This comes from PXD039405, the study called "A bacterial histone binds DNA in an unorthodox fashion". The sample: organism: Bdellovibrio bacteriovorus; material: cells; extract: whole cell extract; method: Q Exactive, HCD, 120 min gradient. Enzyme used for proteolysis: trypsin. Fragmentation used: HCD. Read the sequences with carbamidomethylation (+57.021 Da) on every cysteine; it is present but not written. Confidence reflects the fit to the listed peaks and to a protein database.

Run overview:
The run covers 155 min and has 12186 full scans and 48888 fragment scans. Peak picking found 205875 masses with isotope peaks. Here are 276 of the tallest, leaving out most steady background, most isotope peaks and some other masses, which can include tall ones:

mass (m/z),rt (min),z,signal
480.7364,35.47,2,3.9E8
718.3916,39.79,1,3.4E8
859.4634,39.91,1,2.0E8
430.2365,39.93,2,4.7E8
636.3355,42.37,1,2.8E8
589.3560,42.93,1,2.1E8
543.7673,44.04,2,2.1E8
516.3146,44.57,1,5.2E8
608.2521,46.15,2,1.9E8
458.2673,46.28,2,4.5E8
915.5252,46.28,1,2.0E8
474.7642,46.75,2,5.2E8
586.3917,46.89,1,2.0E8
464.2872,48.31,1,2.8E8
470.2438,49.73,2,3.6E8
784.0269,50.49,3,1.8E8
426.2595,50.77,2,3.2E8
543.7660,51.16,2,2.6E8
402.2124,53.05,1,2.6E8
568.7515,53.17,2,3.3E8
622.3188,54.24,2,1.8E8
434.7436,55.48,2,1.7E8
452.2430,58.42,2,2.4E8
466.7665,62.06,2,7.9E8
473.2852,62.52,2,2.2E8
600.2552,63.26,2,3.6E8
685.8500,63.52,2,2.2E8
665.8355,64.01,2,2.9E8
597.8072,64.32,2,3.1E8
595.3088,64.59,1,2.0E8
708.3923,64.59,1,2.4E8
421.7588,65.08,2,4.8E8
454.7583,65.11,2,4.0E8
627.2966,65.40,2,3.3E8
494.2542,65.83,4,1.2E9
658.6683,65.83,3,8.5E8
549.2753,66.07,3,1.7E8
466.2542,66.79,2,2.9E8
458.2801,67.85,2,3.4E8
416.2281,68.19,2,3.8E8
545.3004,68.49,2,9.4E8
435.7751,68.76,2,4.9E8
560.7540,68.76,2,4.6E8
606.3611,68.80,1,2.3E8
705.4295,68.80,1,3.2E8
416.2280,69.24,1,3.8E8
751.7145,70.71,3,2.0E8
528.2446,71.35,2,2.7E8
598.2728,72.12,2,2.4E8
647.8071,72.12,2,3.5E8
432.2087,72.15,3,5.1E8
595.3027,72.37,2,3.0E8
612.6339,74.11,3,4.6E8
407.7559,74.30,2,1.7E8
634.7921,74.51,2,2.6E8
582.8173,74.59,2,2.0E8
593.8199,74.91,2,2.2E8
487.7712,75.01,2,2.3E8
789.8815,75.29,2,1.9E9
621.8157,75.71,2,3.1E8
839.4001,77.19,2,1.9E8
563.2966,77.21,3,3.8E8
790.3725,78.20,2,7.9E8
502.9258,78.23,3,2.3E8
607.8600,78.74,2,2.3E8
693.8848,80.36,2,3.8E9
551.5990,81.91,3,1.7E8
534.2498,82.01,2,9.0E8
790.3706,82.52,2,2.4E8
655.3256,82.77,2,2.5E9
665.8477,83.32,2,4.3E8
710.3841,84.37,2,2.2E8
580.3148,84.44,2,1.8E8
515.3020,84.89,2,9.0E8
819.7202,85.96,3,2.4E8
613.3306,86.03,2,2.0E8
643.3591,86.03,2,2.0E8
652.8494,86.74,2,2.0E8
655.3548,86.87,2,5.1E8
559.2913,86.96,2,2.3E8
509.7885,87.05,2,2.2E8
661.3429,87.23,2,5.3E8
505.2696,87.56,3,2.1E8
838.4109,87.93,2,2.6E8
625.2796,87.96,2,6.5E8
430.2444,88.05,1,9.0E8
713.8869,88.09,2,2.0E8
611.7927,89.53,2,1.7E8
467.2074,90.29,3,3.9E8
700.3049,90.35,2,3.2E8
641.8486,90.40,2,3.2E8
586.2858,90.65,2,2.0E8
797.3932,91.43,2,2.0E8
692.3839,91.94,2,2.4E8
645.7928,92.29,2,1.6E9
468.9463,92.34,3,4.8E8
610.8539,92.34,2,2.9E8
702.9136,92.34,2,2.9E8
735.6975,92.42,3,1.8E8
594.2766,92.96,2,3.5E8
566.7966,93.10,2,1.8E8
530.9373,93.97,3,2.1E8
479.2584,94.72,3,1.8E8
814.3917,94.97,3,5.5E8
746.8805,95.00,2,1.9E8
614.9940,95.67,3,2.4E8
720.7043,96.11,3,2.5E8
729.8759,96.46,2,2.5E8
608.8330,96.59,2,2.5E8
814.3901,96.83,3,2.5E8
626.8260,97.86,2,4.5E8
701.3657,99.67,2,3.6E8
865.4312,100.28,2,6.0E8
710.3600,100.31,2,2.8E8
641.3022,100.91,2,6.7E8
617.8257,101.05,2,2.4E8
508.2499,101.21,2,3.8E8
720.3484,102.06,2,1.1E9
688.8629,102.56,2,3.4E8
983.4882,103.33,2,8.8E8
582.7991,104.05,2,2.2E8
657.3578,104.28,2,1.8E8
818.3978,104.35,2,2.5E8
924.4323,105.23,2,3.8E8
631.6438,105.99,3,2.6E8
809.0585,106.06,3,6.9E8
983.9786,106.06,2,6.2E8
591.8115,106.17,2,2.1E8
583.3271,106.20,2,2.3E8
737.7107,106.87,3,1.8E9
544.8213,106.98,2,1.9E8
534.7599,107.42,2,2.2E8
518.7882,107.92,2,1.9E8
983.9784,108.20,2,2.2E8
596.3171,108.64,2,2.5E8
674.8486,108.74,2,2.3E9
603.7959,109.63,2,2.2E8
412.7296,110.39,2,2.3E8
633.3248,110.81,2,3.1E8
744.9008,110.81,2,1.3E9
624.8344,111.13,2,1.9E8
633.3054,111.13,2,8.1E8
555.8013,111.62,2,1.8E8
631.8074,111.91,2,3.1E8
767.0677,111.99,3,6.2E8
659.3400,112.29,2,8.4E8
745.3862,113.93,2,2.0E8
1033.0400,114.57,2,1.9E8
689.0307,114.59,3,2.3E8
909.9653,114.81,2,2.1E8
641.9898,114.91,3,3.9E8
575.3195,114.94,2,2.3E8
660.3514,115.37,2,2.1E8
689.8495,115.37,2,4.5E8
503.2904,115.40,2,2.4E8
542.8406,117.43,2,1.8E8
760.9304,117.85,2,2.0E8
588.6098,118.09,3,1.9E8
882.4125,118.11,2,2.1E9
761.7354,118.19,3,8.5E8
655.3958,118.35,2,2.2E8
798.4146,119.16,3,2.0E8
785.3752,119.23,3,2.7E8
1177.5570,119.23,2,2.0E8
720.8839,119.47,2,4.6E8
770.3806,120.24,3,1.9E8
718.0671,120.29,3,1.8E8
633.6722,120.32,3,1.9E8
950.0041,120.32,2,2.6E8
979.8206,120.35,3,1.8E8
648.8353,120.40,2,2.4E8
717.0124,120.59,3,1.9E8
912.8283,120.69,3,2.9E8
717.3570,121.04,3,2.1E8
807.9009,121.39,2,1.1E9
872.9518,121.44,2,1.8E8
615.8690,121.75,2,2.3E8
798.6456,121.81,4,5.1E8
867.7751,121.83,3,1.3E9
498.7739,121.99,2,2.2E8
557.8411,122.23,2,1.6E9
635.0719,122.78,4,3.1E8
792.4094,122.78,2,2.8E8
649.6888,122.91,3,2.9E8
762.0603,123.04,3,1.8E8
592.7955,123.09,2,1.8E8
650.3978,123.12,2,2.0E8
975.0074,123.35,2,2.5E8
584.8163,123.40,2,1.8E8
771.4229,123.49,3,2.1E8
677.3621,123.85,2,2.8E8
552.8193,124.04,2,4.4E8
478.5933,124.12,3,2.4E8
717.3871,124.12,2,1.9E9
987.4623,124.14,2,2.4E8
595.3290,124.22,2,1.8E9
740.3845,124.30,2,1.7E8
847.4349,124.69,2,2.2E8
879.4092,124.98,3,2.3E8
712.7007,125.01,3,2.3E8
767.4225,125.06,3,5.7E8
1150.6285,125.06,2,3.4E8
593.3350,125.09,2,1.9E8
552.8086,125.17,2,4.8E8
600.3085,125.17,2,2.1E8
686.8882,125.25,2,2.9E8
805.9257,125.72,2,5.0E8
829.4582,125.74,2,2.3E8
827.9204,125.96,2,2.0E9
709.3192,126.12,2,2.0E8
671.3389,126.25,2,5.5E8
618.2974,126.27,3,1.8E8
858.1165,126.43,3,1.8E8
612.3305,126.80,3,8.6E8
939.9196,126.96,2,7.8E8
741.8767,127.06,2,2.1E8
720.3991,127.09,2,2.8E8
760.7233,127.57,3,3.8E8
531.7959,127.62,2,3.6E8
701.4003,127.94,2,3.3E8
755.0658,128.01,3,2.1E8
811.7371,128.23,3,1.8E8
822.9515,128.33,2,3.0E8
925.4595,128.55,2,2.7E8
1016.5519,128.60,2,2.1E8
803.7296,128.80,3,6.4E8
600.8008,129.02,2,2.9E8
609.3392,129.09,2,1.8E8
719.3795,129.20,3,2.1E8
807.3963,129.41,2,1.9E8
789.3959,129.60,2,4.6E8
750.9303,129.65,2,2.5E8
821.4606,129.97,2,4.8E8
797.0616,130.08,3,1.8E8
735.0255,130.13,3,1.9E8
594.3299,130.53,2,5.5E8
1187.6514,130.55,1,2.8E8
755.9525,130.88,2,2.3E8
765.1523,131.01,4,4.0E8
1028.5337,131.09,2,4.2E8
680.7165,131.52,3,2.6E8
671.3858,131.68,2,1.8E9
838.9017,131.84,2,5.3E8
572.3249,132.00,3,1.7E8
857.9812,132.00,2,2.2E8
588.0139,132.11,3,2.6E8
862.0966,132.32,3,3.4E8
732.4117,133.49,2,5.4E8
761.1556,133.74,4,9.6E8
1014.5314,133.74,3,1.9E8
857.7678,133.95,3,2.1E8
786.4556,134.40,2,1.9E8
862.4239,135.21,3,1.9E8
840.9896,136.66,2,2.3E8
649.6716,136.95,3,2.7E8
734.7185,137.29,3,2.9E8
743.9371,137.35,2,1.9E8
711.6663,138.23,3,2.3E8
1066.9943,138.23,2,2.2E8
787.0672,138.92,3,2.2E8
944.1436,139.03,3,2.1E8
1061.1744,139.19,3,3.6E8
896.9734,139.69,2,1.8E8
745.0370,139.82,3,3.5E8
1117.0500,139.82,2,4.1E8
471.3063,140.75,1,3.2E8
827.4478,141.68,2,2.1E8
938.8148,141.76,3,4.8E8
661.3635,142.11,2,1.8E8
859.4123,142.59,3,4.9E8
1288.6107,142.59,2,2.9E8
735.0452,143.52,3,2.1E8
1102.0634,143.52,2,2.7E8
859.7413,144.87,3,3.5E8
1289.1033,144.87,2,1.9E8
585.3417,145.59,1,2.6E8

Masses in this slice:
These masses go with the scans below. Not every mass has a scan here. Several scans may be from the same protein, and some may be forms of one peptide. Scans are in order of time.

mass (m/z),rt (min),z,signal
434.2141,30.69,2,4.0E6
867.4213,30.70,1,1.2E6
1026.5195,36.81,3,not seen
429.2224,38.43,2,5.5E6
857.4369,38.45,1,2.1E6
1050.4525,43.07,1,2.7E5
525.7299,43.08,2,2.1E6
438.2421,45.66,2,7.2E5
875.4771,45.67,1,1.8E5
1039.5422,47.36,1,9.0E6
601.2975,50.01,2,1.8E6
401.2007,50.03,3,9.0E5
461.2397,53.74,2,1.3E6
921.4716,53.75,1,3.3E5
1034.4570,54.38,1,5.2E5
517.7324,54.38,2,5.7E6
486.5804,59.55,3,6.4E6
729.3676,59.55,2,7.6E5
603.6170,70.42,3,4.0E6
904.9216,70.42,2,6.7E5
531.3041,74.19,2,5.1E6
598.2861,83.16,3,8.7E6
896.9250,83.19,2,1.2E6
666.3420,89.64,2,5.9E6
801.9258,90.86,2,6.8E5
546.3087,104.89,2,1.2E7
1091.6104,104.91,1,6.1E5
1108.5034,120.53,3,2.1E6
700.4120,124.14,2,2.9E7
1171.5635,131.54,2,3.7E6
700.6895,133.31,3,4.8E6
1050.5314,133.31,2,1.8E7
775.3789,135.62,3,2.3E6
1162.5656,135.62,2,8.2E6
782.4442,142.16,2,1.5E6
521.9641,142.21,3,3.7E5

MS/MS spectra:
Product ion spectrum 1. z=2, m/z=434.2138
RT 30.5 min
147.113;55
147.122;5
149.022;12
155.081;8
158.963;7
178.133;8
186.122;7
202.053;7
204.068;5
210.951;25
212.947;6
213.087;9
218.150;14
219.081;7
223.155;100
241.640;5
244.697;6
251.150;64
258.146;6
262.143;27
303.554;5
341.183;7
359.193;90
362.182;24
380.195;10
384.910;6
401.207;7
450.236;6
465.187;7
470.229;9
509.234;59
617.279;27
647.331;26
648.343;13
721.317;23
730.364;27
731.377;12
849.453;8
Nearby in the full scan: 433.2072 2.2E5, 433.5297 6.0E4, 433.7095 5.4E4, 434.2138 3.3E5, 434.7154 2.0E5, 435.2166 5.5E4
ID: HIEEPDK
Match probability: 99%
From: Flagellar motor stator protein MotA (B9G79_03130, A0A1Z3N593)
Labelled peaks: 223.155 = a2; 359.193 = y3; 251.150 = b2; 509.234 = b4; 147.113 = y1; 617.279 = y5; 730.364 = y6; 262.143 = y2; 362.182 = b3-H2O; 721.317 = b6; 380.195 = b3; 213.087 = int PD; 470.229 = y4-H2O; 341.183 = y3-H2O

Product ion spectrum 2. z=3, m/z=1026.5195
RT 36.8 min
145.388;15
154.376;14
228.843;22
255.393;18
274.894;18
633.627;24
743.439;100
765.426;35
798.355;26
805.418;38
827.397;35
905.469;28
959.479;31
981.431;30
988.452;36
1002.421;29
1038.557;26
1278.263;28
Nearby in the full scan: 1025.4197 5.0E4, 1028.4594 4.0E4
ID: unassigned

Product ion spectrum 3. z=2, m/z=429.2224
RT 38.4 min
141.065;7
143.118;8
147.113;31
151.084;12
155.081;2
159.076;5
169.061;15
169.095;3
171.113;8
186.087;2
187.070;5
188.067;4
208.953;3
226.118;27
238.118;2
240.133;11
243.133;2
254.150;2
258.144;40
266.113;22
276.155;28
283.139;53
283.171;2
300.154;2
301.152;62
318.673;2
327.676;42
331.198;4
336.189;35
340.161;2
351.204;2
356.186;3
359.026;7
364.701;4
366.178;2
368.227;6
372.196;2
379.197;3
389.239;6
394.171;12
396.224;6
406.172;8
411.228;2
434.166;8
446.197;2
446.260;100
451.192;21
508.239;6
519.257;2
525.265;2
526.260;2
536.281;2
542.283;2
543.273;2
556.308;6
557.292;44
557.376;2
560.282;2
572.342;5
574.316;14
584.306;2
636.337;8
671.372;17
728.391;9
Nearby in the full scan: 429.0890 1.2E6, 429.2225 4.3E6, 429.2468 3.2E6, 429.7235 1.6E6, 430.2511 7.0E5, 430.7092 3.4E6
ID: EGPQGIEK
Match probability: 99%
From: Flagellar motor stator protein MotA (B9G79_03130, A0A1Z3N593)
Labelled peaks: 446.260 = y4; 283.139 = int GPQ; 557.292 = y5-NH3; 327.676 = y6-NH3++; 258.144 = y2-H2O; 336.189 = y6++; 147.113 = y1; 276.155 = y2; 226.118 = int PQ; 266.113 = b3-H2O; 451.192 = b5-H2O; 671.372 = y6; 169.061 = b2-H2O; 574.316 = y5; 394.171 = b4-H2O; 728.391 = y7; 171.113 = int GI; 143.118 = int GI-CO; 556.308 = y5-H2O; 389.239 = y3; 396.224 = int PQGI; 159.076 = a2; 187.070 = b2; 364.701 = y7++; 356.186 = y7-NH3++; 186.087 = int QG; 155.081 = int GP; 300.154 = int GIE; 525.265 = int PQGIE; 243.133 = int IE; 340.161 = int GPQG

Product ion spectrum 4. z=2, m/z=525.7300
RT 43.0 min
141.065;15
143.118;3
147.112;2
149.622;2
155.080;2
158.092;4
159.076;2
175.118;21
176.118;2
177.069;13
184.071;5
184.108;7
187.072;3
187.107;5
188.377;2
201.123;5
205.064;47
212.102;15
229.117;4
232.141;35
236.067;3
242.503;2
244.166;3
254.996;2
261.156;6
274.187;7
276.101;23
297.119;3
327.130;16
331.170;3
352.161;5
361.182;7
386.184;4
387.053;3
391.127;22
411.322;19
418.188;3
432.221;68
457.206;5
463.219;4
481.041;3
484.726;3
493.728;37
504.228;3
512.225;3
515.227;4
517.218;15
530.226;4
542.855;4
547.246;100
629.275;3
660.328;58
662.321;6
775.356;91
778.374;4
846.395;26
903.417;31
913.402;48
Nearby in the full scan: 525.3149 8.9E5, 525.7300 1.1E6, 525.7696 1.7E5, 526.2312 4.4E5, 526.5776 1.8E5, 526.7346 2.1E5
ID: M(ox)GADIDAEGR
Match probability: 99%
From: Flagellar motor stator protein MotA (B9G79_03130, A0A1Z3N593)
Labelled peaks: 547.246 = y5; 775.356 = y7; 432.221 = y4; 660.328 = y6; 205.064 = b2; 493.728 = prec-CH4SO++; 232.141 = y2; 903.417 = y9; 846.395 = y8; 276.101 = b3; 391.127 = b4; 175.118 = y1; 327.130 = b4-CH4SO; 141.065 = b2-CH4SO; 212.102 = b3-CH4SO; 517.218 = prec-NH3++; 177.069 = a2; 361.182 = y3; 201.123 = int DI-CO; 158.092 = y1-NH3; 229.117 = int DI; 530.226 = y5-NH3; 187.072 = int AD; 159.076 = int AD-CO

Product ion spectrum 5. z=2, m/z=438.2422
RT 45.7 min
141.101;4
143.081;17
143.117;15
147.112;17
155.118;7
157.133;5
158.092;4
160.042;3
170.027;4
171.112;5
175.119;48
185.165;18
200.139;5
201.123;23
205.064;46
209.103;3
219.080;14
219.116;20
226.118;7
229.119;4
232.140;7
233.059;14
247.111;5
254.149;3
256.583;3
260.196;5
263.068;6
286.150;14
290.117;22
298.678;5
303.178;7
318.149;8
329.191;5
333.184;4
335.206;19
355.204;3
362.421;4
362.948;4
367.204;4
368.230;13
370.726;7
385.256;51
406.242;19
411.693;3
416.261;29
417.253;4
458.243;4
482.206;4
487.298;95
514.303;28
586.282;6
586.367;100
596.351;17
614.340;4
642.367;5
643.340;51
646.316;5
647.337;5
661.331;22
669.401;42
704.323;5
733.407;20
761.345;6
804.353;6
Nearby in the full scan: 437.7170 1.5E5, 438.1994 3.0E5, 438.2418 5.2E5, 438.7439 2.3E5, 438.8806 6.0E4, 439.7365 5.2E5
ID: AAM(ox)VALQR
Match probability: 99%
From: Flagellar motor stator protein MotA (B9G79_03130, A0A1Z3N593)
Labelled peaks: 586.367 = y5; 487.298 = y4; 175.119 = y1; 669.401 = y6-CH4SO; 416.261 = y3; 290.117 = b3; 733.407 = y6; 406.242 = prec-CH4SO++; 335.206 = y6-CH4SO++; 143.081 = b2; 286.150 = y2-NH3; 318.149 = int AM(ox)V; 303.178 = y2; 226.118 = b3-CH4SO; 367.204 = y6++; 158.092 = y1-NH3

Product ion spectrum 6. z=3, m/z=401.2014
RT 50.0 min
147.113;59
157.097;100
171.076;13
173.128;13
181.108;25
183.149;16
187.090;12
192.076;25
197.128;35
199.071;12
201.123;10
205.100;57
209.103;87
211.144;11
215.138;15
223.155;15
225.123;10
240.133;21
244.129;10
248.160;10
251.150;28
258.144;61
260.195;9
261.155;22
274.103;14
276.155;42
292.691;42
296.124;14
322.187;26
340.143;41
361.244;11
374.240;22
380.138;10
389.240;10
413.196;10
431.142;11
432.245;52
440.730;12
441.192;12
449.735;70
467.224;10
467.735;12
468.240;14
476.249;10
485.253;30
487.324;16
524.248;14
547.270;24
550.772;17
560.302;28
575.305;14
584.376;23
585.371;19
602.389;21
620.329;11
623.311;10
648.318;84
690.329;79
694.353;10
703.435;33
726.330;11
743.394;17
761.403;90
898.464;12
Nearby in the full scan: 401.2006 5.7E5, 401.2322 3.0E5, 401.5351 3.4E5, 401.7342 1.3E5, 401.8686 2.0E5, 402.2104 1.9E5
ID: TMAHLTDGVEK
Match probability: 99%
From: Flagellar motor stator protein MotA (B9G79_03130, A0A1Z3N593)
Labelled peaks: 761.403 = y7; 648.318 = y6; 449.735 = y8++; 258.144 = y2-H2O; 147.113 = y1; 205.100 = a2; 432.245 = y4; 276.155 = y2; 340.143 = int MAH; 485.253 = y9++; 322.187 = int AHL; 547.270 = y5; 550.772 = y10++; 743.394 = y7-H2O; 274.103 = int TDG; 898.464 = y8; 440.730 = y8-H2O++; 441.192 = b4; 476.249 = y9-H2O++; 413.196 = a4; 467.224 = int HLTD

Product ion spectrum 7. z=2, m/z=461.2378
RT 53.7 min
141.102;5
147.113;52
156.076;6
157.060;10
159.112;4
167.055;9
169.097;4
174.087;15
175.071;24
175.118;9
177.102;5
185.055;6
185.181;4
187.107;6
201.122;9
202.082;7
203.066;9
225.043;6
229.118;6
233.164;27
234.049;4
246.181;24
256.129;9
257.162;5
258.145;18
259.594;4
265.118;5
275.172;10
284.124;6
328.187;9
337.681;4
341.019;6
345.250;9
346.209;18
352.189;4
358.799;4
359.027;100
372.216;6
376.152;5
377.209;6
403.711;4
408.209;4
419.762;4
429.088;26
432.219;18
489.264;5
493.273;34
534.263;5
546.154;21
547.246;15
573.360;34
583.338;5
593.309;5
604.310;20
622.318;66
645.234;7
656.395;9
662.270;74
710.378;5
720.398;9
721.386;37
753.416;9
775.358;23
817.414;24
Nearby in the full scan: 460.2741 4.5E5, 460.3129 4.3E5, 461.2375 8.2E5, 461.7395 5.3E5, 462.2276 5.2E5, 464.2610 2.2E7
ID: NSM(ox)LDVVK
Match probability: 95%
From: Peptide ABC transporter, permease protein (Bd0358, Q6MQU8)
Labelled peaks: 147.113 = y1; 573.360 = y5; 246.181 = y2; 775.358 = b7; 174.087 = a2; 656.395 = y6-CH4SO; 345.250 = y3; 720.398 = y6; 202.082 = b2; 185.055 = b2-NH3; 352.189 = y6-NH3++
Looks chimeric with: DSVEFAQK (2+, m/z 462.23): 203.066 = b2; 275.172 = y2; 346.209 = y3; 493.273 = y4; 622.318 = y5; 721.386 = y6

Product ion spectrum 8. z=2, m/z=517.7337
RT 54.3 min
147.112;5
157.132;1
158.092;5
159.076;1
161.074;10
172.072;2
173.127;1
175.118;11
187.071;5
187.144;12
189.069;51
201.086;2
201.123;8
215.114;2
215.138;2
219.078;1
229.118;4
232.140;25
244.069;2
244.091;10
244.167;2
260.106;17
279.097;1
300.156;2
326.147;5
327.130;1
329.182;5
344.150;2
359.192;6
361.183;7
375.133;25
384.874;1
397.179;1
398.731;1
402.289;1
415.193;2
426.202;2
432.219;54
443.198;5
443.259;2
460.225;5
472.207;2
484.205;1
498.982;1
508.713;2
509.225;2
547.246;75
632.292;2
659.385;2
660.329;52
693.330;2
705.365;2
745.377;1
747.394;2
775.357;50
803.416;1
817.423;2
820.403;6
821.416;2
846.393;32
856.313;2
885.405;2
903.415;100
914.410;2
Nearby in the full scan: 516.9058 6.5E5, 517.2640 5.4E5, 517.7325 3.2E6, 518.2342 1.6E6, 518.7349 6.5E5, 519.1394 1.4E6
Compared with scan 4, this peptide measures about 15.99 Da lighter. Recurring here: that scan's y2, y3, y4, y5, y6, y7, y8 and y9. Moved by the same mass: scan 4's b2 to 189.069, b3 to 260.106, b4 to 375.133.
ID: MGADIDAEGR
Match probability: 99%
From: Flagellar motor stator protein MotA (B9G79_03130, A0A1Z3N593)
Labelled peaks: 903.415 = y9; 547.246 = y5; 432.219 = y4; 660.329 = y6; 189.069 = b2; 775.357 = y7; 846.393 = y8; 375.133 = b4; 232.140 = y2; 260.106 = b3; 175.118 = y1; 244.091 = int GAD; 161.074 = a2; 201.123 = int DI-CO; 361.183 = y3; 158.092 = y1-NH3; 187.071 = int AD; 229.118 = int DI; 215.114 = y2-NH3; 885.405 = y9-H2O; 300.156 = int ADI; 415.193 = y4-NH3; 201.086 = int AE; 159.076 = int AD-CO

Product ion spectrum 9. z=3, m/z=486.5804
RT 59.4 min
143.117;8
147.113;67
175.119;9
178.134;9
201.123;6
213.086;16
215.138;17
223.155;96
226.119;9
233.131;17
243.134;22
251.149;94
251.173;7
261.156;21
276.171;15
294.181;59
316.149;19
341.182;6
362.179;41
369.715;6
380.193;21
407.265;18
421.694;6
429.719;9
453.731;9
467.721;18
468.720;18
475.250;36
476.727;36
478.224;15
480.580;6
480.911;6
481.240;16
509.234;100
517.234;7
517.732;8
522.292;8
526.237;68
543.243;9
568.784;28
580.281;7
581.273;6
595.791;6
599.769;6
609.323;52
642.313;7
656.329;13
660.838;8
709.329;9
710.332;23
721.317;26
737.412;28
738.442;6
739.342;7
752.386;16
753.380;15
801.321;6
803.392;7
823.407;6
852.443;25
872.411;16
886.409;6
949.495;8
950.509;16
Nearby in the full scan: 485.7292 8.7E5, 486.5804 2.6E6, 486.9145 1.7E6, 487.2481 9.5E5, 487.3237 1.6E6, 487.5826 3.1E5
Relative to scan 1, this peptide measures about 590.31 Da heavier. Shared peaks include that scan's b2, b3, b4, b6 and y1. Moved by the same mass: that scan's y2 to 852.443 (y7 here), y3 to 949.495 (y8 here).
ID: HIEEPDKSDIFK
Match probability: 99%
From: Flagellar motor stator protein MotA (B9G79_03130, A0A1Z3N593)
Labelled peaks: 509.234 = b4; 223.155 = a2; 251.149 = b2; 526.237 = b9++; 147.113 = y1; 294.181 = y2; 609.323 = y5; 362.179 = b3-H2O; 475.250 = y8++; 737.412 = y6; 721.317 = b6; 852.443 = y7; 243.134 = int IE; 380.193 = b3; 316.149 = int SDI; 468.720 = b8++; 407.265 = y3; 215.138 = int IE-CO; 481.240 = a4; 213.086 = int PD; 276.171 = y2-H2O; 543.243 = int PDKSD; 517.732 = b9-NH3++; 522.292 = y4; 660.838 = y11++; 949.495 = y8; 517.234 = b9-H2O++; 480.911 = prec-NH3+++; 480.580 = prec-H2O+++; 341.182 = int PDK

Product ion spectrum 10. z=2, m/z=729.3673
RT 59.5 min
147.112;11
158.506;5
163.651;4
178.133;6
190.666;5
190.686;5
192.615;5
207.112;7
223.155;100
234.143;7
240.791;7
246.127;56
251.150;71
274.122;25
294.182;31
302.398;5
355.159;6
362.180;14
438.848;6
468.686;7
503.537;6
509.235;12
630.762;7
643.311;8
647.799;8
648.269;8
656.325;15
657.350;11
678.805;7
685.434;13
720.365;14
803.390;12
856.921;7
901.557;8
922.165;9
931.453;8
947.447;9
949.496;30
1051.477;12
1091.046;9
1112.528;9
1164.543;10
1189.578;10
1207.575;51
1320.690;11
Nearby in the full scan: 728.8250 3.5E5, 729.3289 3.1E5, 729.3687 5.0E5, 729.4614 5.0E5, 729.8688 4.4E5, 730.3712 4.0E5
The same neutral mass as scan 9, in a different charge state and at about the same time. Recurring here: that scan's b2, b4, y1, y2 and y8.
ID: HIEEPDKSDIFK
Match probability: 99%
From: Flagellar motor stator protein MotA (B9G79_03130, A0A1Z3N593)
Labelled peaks: 223.155 = a2; 251.150 = b2; 1207.575 = y10; 294.182 = y2; 949.496 = y8; 656.325 = b11++; 362.180 = b3-H2O; 720.365 = prec-H2O++; 509.235 = b4; 1051.477 = b9; 147.112 = y1; 1320.690 = y11; 1189.578 = y10-H2O; 1164.543 = b10; 647.799 = b11-NH3++

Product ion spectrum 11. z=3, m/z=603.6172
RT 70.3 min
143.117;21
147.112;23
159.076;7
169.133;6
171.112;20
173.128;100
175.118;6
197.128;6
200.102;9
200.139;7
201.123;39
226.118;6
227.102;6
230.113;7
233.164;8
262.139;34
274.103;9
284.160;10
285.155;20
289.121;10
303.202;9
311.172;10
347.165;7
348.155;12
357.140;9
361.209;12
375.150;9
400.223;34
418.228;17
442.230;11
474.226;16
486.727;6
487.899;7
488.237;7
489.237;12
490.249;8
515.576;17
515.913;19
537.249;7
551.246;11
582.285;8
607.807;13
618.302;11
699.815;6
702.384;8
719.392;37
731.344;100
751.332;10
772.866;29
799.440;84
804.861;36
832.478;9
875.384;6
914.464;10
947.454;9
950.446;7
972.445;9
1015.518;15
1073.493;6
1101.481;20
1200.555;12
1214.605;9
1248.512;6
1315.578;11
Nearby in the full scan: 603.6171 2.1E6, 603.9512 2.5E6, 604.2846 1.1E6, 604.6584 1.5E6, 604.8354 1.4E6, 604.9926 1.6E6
ID: SIM(ox)PEERPSFEEVDK
Match probability: 99%
From: Flagellar motor stator protein MotA (B9G79_03130, A0A1Z3N593)
Labelled peaks: 173.128 = a2; 731.344 = y12++; 201.123 = b2; 804.861 = y13++; 262.139 = y2; 772.866 = y13-CH4SO++; 147.112 = y1; 348.155 = b3; 361.209 = y3; 618.302 = y10++; 284.160 = b3-CH4SO; 490.249 = y4; 582.285 = prec-CH4SO+++; 950.446 = y8; 488.237 = y12+++ iso1; 487.899 = y12+++

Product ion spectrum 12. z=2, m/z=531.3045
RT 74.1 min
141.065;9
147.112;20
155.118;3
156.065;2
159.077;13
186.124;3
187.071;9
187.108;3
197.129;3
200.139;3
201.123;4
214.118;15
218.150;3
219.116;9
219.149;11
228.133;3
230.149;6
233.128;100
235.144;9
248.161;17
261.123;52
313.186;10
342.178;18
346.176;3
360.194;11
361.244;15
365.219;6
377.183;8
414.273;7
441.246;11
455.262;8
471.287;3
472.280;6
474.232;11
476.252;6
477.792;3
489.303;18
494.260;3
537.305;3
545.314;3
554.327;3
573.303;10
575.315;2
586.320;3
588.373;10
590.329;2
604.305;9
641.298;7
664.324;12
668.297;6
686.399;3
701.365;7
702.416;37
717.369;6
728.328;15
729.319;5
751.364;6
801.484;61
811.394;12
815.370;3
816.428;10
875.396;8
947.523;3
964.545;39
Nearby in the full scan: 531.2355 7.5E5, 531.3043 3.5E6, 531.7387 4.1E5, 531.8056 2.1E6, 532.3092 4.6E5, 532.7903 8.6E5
ID: PYVNVQITK
Match probability: 99%
From: 4-oxalocrotonate tautomerase-like domain-containing protein (yhhW, Q6MH71)
Labelled peaks: 233.128 = a2; 801.484 = y7; 261.123 = b2; 964.545 = y8; 702.416 = y6; 147.112 = y1; 489.303 = y4; 342.178 = b3-H2O; 248.161 = y2; 214.118 = int VN; 361.244 = y3; 360.194 = b3; 474.232 = b4; 441.246 = int VNVQ; 313.186 = int VNV; 588.373 = y5; 573.303 = b5; 455.262 = int NVQI; 377.183 = int YVN; 701.365 = b6; 472.280 = y4-NH3; 230.149 = y2-H2O; 476.252 = int YVNV; 228.133 = int VQ; 471.287 = y4-H2O; 200.139 = int VQ-CO; 186.124 = int VN-CO; 947.523 = y8-NH3
Looks chimeric with: GEFSM(ox)EFAK (2+, m/z 531.23): 187.071 = b2; 218.150 = y2; 365.219 = y3; 494.260 = y4; 641.298 = y5; 728.328 = y6; 875.396 = y7

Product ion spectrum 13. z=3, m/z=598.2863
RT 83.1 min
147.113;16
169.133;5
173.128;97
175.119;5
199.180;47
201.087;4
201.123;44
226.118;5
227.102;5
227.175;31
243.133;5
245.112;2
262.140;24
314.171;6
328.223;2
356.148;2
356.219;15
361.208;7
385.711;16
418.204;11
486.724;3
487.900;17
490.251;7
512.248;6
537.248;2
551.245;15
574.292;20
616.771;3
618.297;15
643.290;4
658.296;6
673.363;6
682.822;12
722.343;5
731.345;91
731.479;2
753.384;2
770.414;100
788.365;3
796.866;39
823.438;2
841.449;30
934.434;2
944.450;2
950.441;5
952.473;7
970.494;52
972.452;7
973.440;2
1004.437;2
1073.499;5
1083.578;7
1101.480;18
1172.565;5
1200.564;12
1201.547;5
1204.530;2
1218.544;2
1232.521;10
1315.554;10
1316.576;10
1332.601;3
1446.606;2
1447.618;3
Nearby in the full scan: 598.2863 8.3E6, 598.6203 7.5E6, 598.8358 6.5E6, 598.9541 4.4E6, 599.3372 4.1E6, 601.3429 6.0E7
Against scan 11, the neutral mass is about 15.99 Da lighter. Shared peaks include that scan's y1, y2, y3, y4, y8, y10++, y12++ and y12+++. Moved by the same mass, divided by the ion's charge: that scan's y13++ to 796.866.
ID: SIMPEERPSFEEVDK
Match probability: 99%
From: Flagellar motor stator protein MotA (B9G79_03130, A0A1Z3N593)
Labelled peaks: 173.128 = a2; 731.345 = y12++; 201.123 = b2; 796.866 = y13++; 262.140 = y2; 487.900 = y12+++; 147.113 = y1; 618.297 = y10++; 682.822 = y11++; 361.208 = y3; 490.251 = y4; 512.248 = int PEER; 722.343 = y12-H2O++; 950.441 = y8; 227.102 = int PE; 643.290 = b11-H2O++; 356.148 = int PEE; 245.112 = y2-NH3
Looks chimeric with: LLEAPVGVGGER (2+, m/z 598.84): 175.119 = y1; 227.175 = b2; 356.219 = b3; 418.204 = y4; 574.292 = y6; 673.363 = y7; 770.414 = y8; 841.449 = y9; 970.494 = y10; 1083.578 = y11

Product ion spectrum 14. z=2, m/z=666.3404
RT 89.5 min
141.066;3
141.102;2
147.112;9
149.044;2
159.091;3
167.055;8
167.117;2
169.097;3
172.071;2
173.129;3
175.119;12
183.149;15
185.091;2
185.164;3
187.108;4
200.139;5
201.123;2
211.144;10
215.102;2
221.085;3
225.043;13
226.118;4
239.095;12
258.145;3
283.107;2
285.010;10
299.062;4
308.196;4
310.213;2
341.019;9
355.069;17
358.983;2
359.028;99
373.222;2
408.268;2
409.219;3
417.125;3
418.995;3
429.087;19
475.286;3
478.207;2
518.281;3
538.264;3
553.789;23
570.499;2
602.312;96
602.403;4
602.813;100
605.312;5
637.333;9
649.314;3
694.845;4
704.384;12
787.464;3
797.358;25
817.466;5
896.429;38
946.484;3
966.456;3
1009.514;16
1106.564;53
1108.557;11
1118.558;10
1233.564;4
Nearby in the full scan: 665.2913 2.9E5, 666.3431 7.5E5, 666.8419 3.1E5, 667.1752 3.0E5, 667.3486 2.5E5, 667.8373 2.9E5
ID: GAPPIVCVEYAR
Match probability: 99%
From: Flagellar motor stator protein MotA (B9G79_03130, A0A1Z3N593)
Labelled peaks: 602.813 = y10++ iso1; 602.312 = y10++; 1106.564 = y9; 896.429 = y7; 797.358 = y6; 553.789 = y9++; 1009.514 = y8; 175.119 = y1; 637.333 = y5; 308.196 = int PPI; 226.118 = b3; 538.264 = y4; 409.219 = y3; 310.213 = int PIV

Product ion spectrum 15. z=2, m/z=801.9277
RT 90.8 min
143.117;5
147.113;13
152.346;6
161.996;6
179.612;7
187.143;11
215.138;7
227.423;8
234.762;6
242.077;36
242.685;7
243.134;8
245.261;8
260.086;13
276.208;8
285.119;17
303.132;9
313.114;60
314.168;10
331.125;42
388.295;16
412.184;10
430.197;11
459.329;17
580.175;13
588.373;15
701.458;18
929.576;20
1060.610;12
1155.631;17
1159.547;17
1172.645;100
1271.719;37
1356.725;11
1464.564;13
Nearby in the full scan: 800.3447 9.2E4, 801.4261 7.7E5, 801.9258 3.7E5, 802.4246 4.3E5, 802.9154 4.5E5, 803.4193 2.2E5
ID: GDSAVNEEVIEALKK as its M+1 isotope
Match probability: 99%
From: Peptide ABC transporter, permease protein (Bd0358, Q6MQU8)
Labelled peaks: 1172.645 = y10; 313.114 = b4-H2O; 331.125 = b4; 1271.719 = y11; 242.077 = b3-H2O; 929.576 = y8; 701.458 = y6; 459.329 = y4; 1155.631 = y10-NH3; 388.295 = y3; 588.373 = y5; 147.113 = y1; 260.086 = b3; 430.197 = b5; 412.184 = b5-H2O; 303.132 = a4; 243.134 = int IE; 215.138 = int IE-CO

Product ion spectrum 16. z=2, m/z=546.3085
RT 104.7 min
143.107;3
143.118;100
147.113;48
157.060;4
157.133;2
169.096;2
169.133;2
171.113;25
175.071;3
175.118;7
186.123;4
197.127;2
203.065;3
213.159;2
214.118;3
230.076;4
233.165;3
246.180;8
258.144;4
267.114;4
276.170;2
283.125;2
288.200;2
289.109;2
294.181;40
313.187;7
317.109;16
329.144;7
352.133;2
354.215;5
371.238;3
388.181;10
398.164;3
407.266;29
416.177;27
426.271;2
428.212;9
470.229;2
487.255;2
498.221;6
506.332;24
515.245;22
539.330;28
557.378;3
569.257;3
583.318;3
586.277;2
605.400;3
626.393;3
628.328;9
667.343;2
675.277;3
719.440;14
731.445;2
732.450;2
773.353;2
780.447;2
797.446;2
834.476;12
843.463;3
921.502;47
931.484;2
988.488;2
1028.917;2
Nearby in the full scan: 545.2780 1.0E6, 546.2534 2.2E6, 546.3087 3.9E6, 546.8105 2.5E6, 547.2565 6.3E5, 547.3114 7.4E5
ID: GLSDNVVIFK
Match probability: 99%
From: Peptide ABC transporter, permease protein (Bd0358, Q6MQU8)
Labelled peaks: 143.118 = a2; 147.113 = y1; 921.502 = y8; 294.181 = y2; 407.266 = y3; 416.177 = int SDNV; 171.113 = b2; 506.332 = y4; 317.109 = int SDN; 719.440 = y6; 834.476 = y7; 428.212 = int DNVV; 329.144 = int DNV; 313.187 = int NVV; 230.076 = int DN; 258.144 = b3; 186.123 = int NV-CO; 203.065 = int SD; 175.071 = int SD-CO; 569.257 = b6-NH3; 214.118 = int NV; 605.400 = y5; 276.170 = y2-H2O; 426.271 = int NVVI; 586.277 = b6; 213.159 = int VI; 667.343 = b7-H2O

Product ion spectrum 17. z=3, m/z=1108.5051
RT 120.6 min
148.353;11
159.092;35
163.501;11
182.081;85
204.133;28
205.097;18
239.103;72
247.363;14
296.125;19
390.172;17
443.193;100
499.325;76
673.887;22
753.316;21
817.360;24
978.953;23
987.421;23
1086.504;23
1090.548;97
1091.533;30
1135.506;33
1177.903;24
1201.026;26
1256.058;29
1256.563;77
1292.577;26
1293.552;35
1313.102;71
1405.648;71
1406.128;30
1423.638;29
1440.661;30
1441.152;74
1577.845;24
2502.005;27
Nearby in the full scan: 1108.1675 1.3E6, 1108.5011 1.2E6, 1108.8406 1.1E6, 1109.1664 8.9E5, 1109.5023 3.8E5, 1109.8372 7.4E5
ID: unassigned

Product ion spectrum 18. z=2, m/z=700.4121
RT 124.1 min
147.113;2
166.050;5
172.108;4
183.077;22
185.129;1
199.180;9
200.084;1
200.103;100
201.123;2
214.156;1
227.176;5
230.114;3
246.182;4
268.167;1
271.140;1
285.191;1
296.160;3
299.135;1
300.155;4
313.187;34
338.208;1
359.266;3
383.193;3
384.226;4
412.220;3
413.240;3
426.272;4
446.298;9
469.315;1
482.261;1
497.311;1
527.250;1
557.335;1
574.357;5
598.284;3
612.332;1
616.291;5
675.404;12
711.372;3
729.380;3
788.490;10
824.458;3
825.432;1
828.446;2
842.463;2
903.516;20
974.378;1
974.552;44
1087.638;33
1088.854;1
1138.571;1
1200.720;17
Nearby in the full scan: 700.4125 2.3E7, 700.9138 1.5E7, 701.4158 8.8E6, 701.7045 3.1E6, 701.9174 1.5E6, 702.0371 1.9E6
ID: AQIIADITQSLVK
Match probability: 99%
From: 4-oxalocrotonate tautomerase-like domain-containing protein (yhhW, Q6MH71)
Labelled peaks: 200.103 = b2; 974.552 = y9; 313.187 = b3; 1087.638 = y10; 183.077 = b2-NH3; 903.516 = y8; 1200.720 = y11; 675.404 = y6; 788.490 = y7; 199.180 = int II-CO; 446.298 = y4; 227.176 = int II; 574.357 = y5; 172.108 = a2; 300.155 = int IAD; 426.272 = b4; 246.182 = y2; 413.240 = int IIAD; 230.114 = int TQ; 296.160 = b3-NH3; 359.266 = y3; 147.113 = y1; 201.123 = int SL; 338.208 = y6++; 185.129 = int IA; 612.332 = b6; 285.191 = a3; 557.335 = y5-NH3; 469.315 = a5; 497.311 = b5

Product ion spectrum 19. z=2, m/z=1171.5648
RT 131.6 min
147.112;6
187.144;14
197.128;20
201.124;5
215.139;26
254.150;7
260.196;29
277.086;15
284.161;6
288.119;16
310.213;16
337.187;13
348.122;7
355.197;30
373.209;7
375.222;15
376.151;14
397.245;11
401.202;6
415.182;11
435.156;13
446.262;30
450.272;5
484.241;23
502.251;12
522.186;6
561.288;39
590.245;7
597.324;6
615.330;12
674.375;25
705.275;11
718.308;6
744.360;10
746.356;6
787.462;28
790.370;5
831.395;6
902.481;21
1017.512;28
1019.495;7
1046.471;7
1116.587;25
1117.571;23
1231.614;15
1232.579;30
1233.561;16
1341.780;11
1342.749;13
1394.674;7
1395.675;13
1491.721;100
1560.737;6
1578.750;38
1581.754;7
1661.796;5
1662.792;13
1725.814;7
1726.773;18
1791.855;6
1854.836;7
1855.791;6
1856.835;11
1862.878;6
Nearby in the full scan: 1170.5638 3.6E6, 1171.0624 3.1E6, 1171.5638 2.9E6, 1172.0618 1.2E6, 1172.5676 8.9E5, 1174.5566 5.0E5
ID: ITLSAEM(ox)SPYDVDDLLDADIK as its M+2 isotope
Match probability: 99%
From: Flagellar motor stator protein MotA (B9G79_03130, A0A1Z3N593)
Labelled peaks: 1491.721 = y13; 561.288 = y5; 1578.750 = y14; 446.262 = y4; 260.196 = y2; 1017.512 = y9; 787.462 = y7; 215.139 = b2; 674.375 = y6; 1116.587 = y10; 902.481 = y8; 197.128 = b2-H2O; 310.213 = b3-H2O; 288.119 = int SAE; 375.222 = y3; 277.086 = int EM(ox); 1231.614 = y11; 187.144 = a2; 376.151 = int PYD; 1662.792 = y15-CH4SO iso1; 1395.675 = y12 iso1; 435.156 = int SAEM(ox); 615.330 = b6; 397.245 = b4-H2O; 415.182 = int LDAD; 705.275 = int PYDVDD; 744.360 = b7-H2O; 373.209 = int TLSA; 1394.674 = y12; 348.122 = int AEM(ox); 1725.814 = y15; 590.245 = int PYDVD; 1854.836 = y16; 1560.737 = y14-H2O; 401.202 = int LSAE; 147.112 = y1; 831.395 = b8-H2O; 746.356 = y13++; 597.324 = b6-H2O; 1661.796 = y15-CH4SO; 201.124 = int LS

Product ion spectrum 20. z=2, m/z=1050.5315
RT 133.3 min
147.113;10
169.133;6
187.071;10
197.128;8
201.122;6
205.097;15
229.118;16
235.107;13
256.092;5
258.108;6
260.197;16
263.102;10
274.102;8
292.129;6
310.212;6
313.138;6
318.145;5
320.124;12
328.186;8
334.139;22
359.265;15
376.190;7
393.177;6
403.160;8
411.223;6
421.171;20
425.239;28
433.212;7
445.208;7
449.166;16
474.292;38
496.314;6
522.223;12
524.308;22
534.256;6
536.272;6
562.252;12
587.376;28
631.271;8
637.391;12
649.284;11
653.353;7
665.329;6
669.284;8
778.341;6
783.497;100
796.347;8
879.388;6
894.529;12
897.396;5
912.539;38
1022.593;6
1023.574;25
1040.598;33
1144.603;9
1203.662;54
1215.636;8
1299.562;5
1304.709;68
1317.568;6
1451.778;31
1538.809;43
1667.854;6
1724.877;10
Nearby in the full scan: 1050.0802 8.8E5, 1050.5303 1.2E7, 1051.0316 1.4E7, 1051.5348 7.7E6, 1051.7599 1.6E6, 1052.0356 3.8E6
ID: LDFGESFTYQEPVIDVIK
Match probability: 99%
From: Peptide ABC transporter, permease protein (Bd0358, Q6MQU8)
Labelled peaks: 783.497 = y7; 1304.709 = y11; 1203.662 = y10; 1538.809 = y13; 474.292 = y4; 912.539 = y8; 1040.598 = y9; 1451.778 = y12; 425.239 = int PVID; 587.376 = y5; 1023.574 = y9-NH3; 334.139 = int FGE; 524.308 = int PVIDV; 421.171 = int YQE; 229.118 = b2; 260.197 = y2; 449.166 = int DFGE; 359.265 = y3; 205.097 = int FG; 235.107 = int SF; 562.252 = b5; 320.124 = int DFG; 894.529 = y8-H2O; 637.391 = int PVIDVI; 522.223 = int TYQE; 649.284 = b6; 147.113 = y1; 1724.877 = y15; 187.071 = int GE; 263.102 = int DF; 631.271 = b6-H2O; 328.186 = int VID; 403.160 = int YQE-H2O; 796.347 = b7; 197.128 = int PV; 274.102 = int GES; 433.212 = b4; 376.190 = b3; 879.388 = b8-H2O; 310.212 = int PVI; 778.341 = b7-H2O; 201.122 = a2; 1317.568 = b11; 292.129 = int YQ; 169.133 = int PV-CO; 534.256 = a5; 1667.854 = y14; 258.108 = int QE; 1022.593 = y9-H2O; 393.177 = int TYQ; 897.396 = b8; 1299.562 = b11-H2O; 256.092 = int GES-H2O

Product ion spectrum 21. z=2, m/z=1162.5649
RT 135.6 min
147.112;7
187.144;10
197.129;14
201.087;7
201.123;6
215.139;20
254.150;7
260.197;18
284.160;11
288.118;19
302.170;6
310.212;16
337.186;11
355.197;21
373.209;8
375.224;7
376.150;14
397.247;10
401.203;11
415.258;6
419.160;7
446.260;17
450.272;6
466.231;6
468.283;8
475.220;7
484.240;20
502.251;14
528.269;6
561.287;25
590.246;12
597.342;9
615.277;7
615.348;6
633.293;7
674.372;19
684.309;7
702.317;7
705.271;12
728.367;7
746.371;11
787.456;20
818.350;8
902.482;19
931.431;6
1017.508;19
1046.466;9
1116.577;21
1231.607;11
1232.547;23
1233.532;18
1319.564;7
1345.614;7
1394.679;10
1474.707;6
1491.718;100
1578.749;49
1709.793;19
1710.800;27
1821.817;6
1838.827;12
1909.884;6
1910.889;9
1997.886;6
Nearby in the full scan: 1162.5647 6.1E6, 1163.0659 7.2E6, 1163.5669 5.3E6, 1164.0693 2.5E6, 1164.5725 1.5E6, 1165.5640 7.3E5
ID: ITLSAEMSPYDVDDLLDADIK
Match probability: 99%
From: Flagellar motor stator protein MotA (B9G79_03130, A0A1Z3N593)
Labelled peaks: 1491.718 = y13; 1578.749 = y14; 1710.800 = y15 iso1; 561.287 = y5; 1116.577 = y10; 215.139 = b2; 787.456 = y7; 902.482 = y8; 1017.508 = y9; 1709.793 = y15; 288.118 = int SAE; 674.372 = y6; 260.197 = y2; 446.260 = y4; 310.212 = b3-H2O; 376.150 = int PYD; 197.129 = b2-H2O; 705.271 = int PYDVDD; 1838.827 = y16; 590.246 = int PYDVD; 284.160 = int TLS-H2O; 1231.607 = y11; 401.203 = int LSAE; 746.371 = b7; 1394.679 = y12; 397.247 = b4-H2O; 187.144 = a2; 1910.889 = y17 iso1; 373.209 = int TLSA; 468.283 = b5-H2O; 728.367 = b7-H2O; 375.224 = y3; 475.220 = int PYDV; 201.087 = int AE; 147.112 = y1; 419.160 = int SAEM; 415.258 = b4; 201.123 = int LS; 1821.817 = y16-NH3; 302.170 = int TLS; 1909.884 = y17; 1474.707 = y13-NH3

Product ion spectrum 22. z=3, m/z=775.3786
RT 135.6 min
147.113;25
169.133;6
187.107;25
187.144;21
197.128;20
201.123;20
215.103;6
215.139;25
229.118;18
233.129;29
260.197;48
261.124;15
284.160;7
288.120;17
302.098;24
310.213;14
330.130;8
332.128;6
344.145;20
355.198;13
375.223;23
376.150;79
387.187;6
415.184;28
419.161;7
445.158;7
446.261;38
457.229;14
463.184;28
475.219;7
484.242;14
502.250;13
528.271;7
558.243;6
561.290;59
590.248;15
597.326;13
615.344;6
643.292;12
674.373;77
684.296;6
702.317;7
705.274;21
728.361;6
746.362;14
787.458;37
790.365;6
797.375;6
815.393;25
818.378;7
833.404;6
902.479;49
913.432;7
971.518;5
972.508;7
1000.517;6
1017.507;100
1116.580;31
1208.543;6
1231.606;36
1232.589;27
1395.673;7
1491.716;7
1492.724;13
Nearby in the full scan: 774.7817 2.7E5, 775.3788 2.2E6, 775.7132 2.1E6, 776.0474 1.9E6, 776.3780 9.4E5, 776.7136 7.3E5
The same neutral mass as scan 21, in a different charge state and at about the same time. The peaks in common include that scan's y5, y6, y7, y8, y9, y10, y11 and y13.
ID: ITLSAEMSPYDVDDLLDADIK
Match probability: 99%
From: Flagellar motor stator protein MotA (B9G79_03130, A0A1Z3N593)
Labelled peaks: 1017.507 = y9; 376.150 = int PYD; 674.373 = y6; 561.290 = y5; 902.479 = y8; 260.197 = y2; 446.261 = y4; 787.458 = y7; 1231.606 = y11; 1116.580 = y10; 233.129 = int PY-CO; 463.184 = int SPYD; 415.184 = int LDAD; 815.393 = b8-H2O; 187.107 = int DV-CO; 215.139 = b2; 147.113 = y1; 302.098 = int DAD; 375.223 = y3; 187.144 = a2; 705.274 = int PYDVDD; 197.128 = b2-H2O; 201.123 = int LS; 344.145 = int DDL; 229.118 = int DL; 288.120 = int SAE; 590.248 = int PYDVD; 261.124 = int PY; 457.229 = int DDLL; 310.213 = b3-H2O; 746.362 = b7; 597.326 = b6-H2O; 330.130 = int DVD; 419.161 = int SAEM; 445.158 = int DVDD; 1491.716 = y13; 475.219 = int PYDV; 615.344 = b6; 728.361 = b7-H2O; 833.404 = b8; 1208.543 = b11; 332.128 = int AEM; 215.103 = int DV

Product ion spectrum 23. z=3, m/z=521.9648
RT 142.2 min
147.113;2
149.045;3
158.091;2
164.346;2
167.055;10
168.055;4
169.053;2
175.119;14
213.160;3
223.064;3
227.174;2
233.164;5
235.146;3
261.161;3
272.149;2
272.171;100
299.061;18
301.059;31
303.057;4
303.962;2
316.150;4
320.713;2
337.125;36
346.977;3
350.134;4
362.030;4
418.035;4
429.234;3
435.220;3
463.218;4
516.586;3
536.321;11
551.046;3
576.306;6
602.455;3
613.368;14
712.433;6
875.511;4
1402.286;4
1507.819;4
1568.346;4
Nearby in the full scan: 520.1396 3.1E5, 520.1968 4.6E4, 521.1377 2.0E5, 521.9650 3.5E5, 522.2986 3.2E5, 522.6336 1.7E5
ID: IFSDIIYVLIDPR
Match probability: 99%
From: Peptide ABC transporter, permease protein (Bd0358, Q6MQU8)
Labelled peaks: 272.171 = y2; 613.368 = y5; 175.119 = y1; 576.306 = b5; 712.433 = y6; 233.164 = a2; 316.150 = int SDI; 463.218 = b4; 350.134 = int FSD; 875.511 = y7; 429.234 = int SDII; 213.160 = int VL; 261.161 = b2; 227.174 = int II; 158.091 = y1-NH3

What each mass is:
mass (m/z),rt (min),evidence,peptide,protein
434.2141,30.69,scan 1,HIEEPDK,Flagellar motor stator protein MotA (A0A1Z3N593)
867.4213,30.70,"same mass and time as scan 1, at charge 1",HIEEPDK,Flagellar motor stator protein MotA (A0A1Z3N593)
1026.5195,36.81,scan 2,unknown,-
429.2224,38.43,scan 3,EGPQGIEK,Flagellar motor stator protein MotA (A0A1Z3N593)
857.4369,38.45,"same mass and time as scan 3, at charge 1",EGPQGIEK,Flagellar motor stator protein MotA (A0A1Z3N593)
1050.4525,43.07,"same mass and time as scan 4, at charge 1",M(ox)GADIDAEGR,Flagellar motor stator protein MotA (A0A1Z3N593)
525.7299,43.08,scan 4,M(ox)GADIDAEGR,Flagellar motor stator protein MotA (A0A1Z3N593)
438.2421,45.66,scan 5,AAM(ox)VALQR,Flagellar motor stator protein MotA (A0A1Z3N593)
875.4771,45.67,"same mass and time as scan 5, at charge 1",AAM(ox)VALQR,Flagellar motor stator protein MotA (A0A1Z3N593)
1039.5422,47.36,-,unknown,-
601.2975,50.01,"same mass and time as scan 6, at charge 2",TMAHLTDGVEK,Flagellar motor stator protein MotA (A0A1Z3N593)
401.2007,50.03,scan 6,TMAHLTDGVEK,Flagellar motor stator protein MotA (A0A1Z3N593)
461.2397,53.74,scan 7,NSM(ox)LDVVK,"Peptide ABC transporter, permease protein (Q6MQU8)"
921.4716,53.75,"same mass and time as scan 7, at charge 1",NSM(ox)LDVVK,"Peptide ABC transporter, permease protein (Q6MQU8)"
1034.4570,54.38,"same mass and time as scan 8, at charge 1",MGADIDAEGR,Flagellar motor stator protein MotA (A0A1Z3N593)
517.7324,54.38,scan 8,MGADIDAEGR,Flagellar motor stator protein MotA (A0A1Z3N593)
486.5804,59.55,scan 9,HIEEPDKSDIFK,Flagellar motor stator protein MotA (A0A1Z3N593)
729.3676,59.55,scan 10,HIEEPDKSDIFK,Flagellar motor stator protein MotA (A0A1Z3N593)
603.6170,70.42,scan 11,SIM(ox)PEERPSFEEVDK,Flagellar motor stator protein MotA (A0A1Z3N593)
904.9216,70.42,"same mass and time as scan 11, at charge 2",SIM(ox)PEERPSFEEVDK,Flagellar motor stator protein MotA (A0A1Z3N593)
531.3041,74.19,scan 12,PYVNVQITK,yhhW
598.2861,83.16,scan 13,SIMPEERPSFEEVDK,Flagellar motor stator protein MotA (A0A1Z3N593)
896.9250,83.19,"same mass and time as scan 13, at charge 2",SIMPEERPSFEEVDK,Flagellar motor stator protein MotA (A0A1Z3N593)
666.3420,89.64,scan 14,GAPPIVCVEYAR,Flagellar motor stator protein MotA (A0A1Z3N593)
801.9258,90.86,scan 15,GDSAVNEEVIEALKK as its M+1 isotope,"Peptide ABC transporter, permease protein (Q6MQU8)"
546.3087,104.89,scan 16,GLSDNVVIFK,"Peptide ABC transporter, permease protein (Q6MQU8)"
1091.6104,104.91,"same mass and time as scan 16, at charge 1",GLSDNVVIFK,"Peptide ABC transporter, permease protein (Q6MQU8)"
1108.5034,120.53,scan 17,unknown,-
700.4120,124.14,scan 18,AQIIADITQSLVK,yhhW
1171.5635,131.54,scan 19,ITLSAEM(ox)SPYDVDDLLDADIK as its M+2 isotope,Flagellar motor stator protein MotA (A0A1Z3N593)
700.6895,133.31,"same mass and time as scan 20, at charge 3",LDFGESFTYQEPVIDVIK,"Peptide ABC transporter, permease protein (Q6MQU8)"
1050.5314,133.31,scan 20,LDFGESFTYQEPVIDVIK,"Peptide ABC transporter, permease protein (Q6MQU8)"
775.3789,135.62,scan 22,ITLSAEMSPYDVDDLLDADIK,Flagellar motor stator protein MotA (A0A1Z3N593)
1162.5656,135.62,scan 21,ITLSAEMSPYDVDDLLDADIK,Flagellar motor stator protein MotA (A0A1Z3N593)
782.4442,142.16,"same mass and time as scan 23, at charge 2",IFSDIIYVLIDPR,"Peptide ABC transporter, permease protein (Q6MQU8)"
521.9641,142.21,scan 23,IFSDIIYVLIDPR,"Peptide ABC transporter, permease protein (Q6MQU8)"

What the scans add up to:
- Scans 1, 3, 4, 5, 6, 8, 9, 10, 11, 13, 14, 19, 21 and 22: 9 peptides of Flagellar motor stator protein MotA (B9G79_03130, A0A1Z3N593). These scans cover residues 93-112, 133-153, 188-198, 228-237, 244-263 and 265-279 of its 288 residues.
- Scans 7, 15, 16, 20 and 23: 5 peptides of Peptide ABC transporter, permease protein (Bd0358, Q6MQU8). These scans cover residues 61-75, 97-114, 231-238, 249-258 and 327-339 of its 343 residues.
- Scans 12 and 18: 2 peptides of 4-oxalocrotonate tautomerase-like domain-containing protein (yhhW, Q6MH71). These scans cover residues 2-10 and 18-30 of its 66 residues.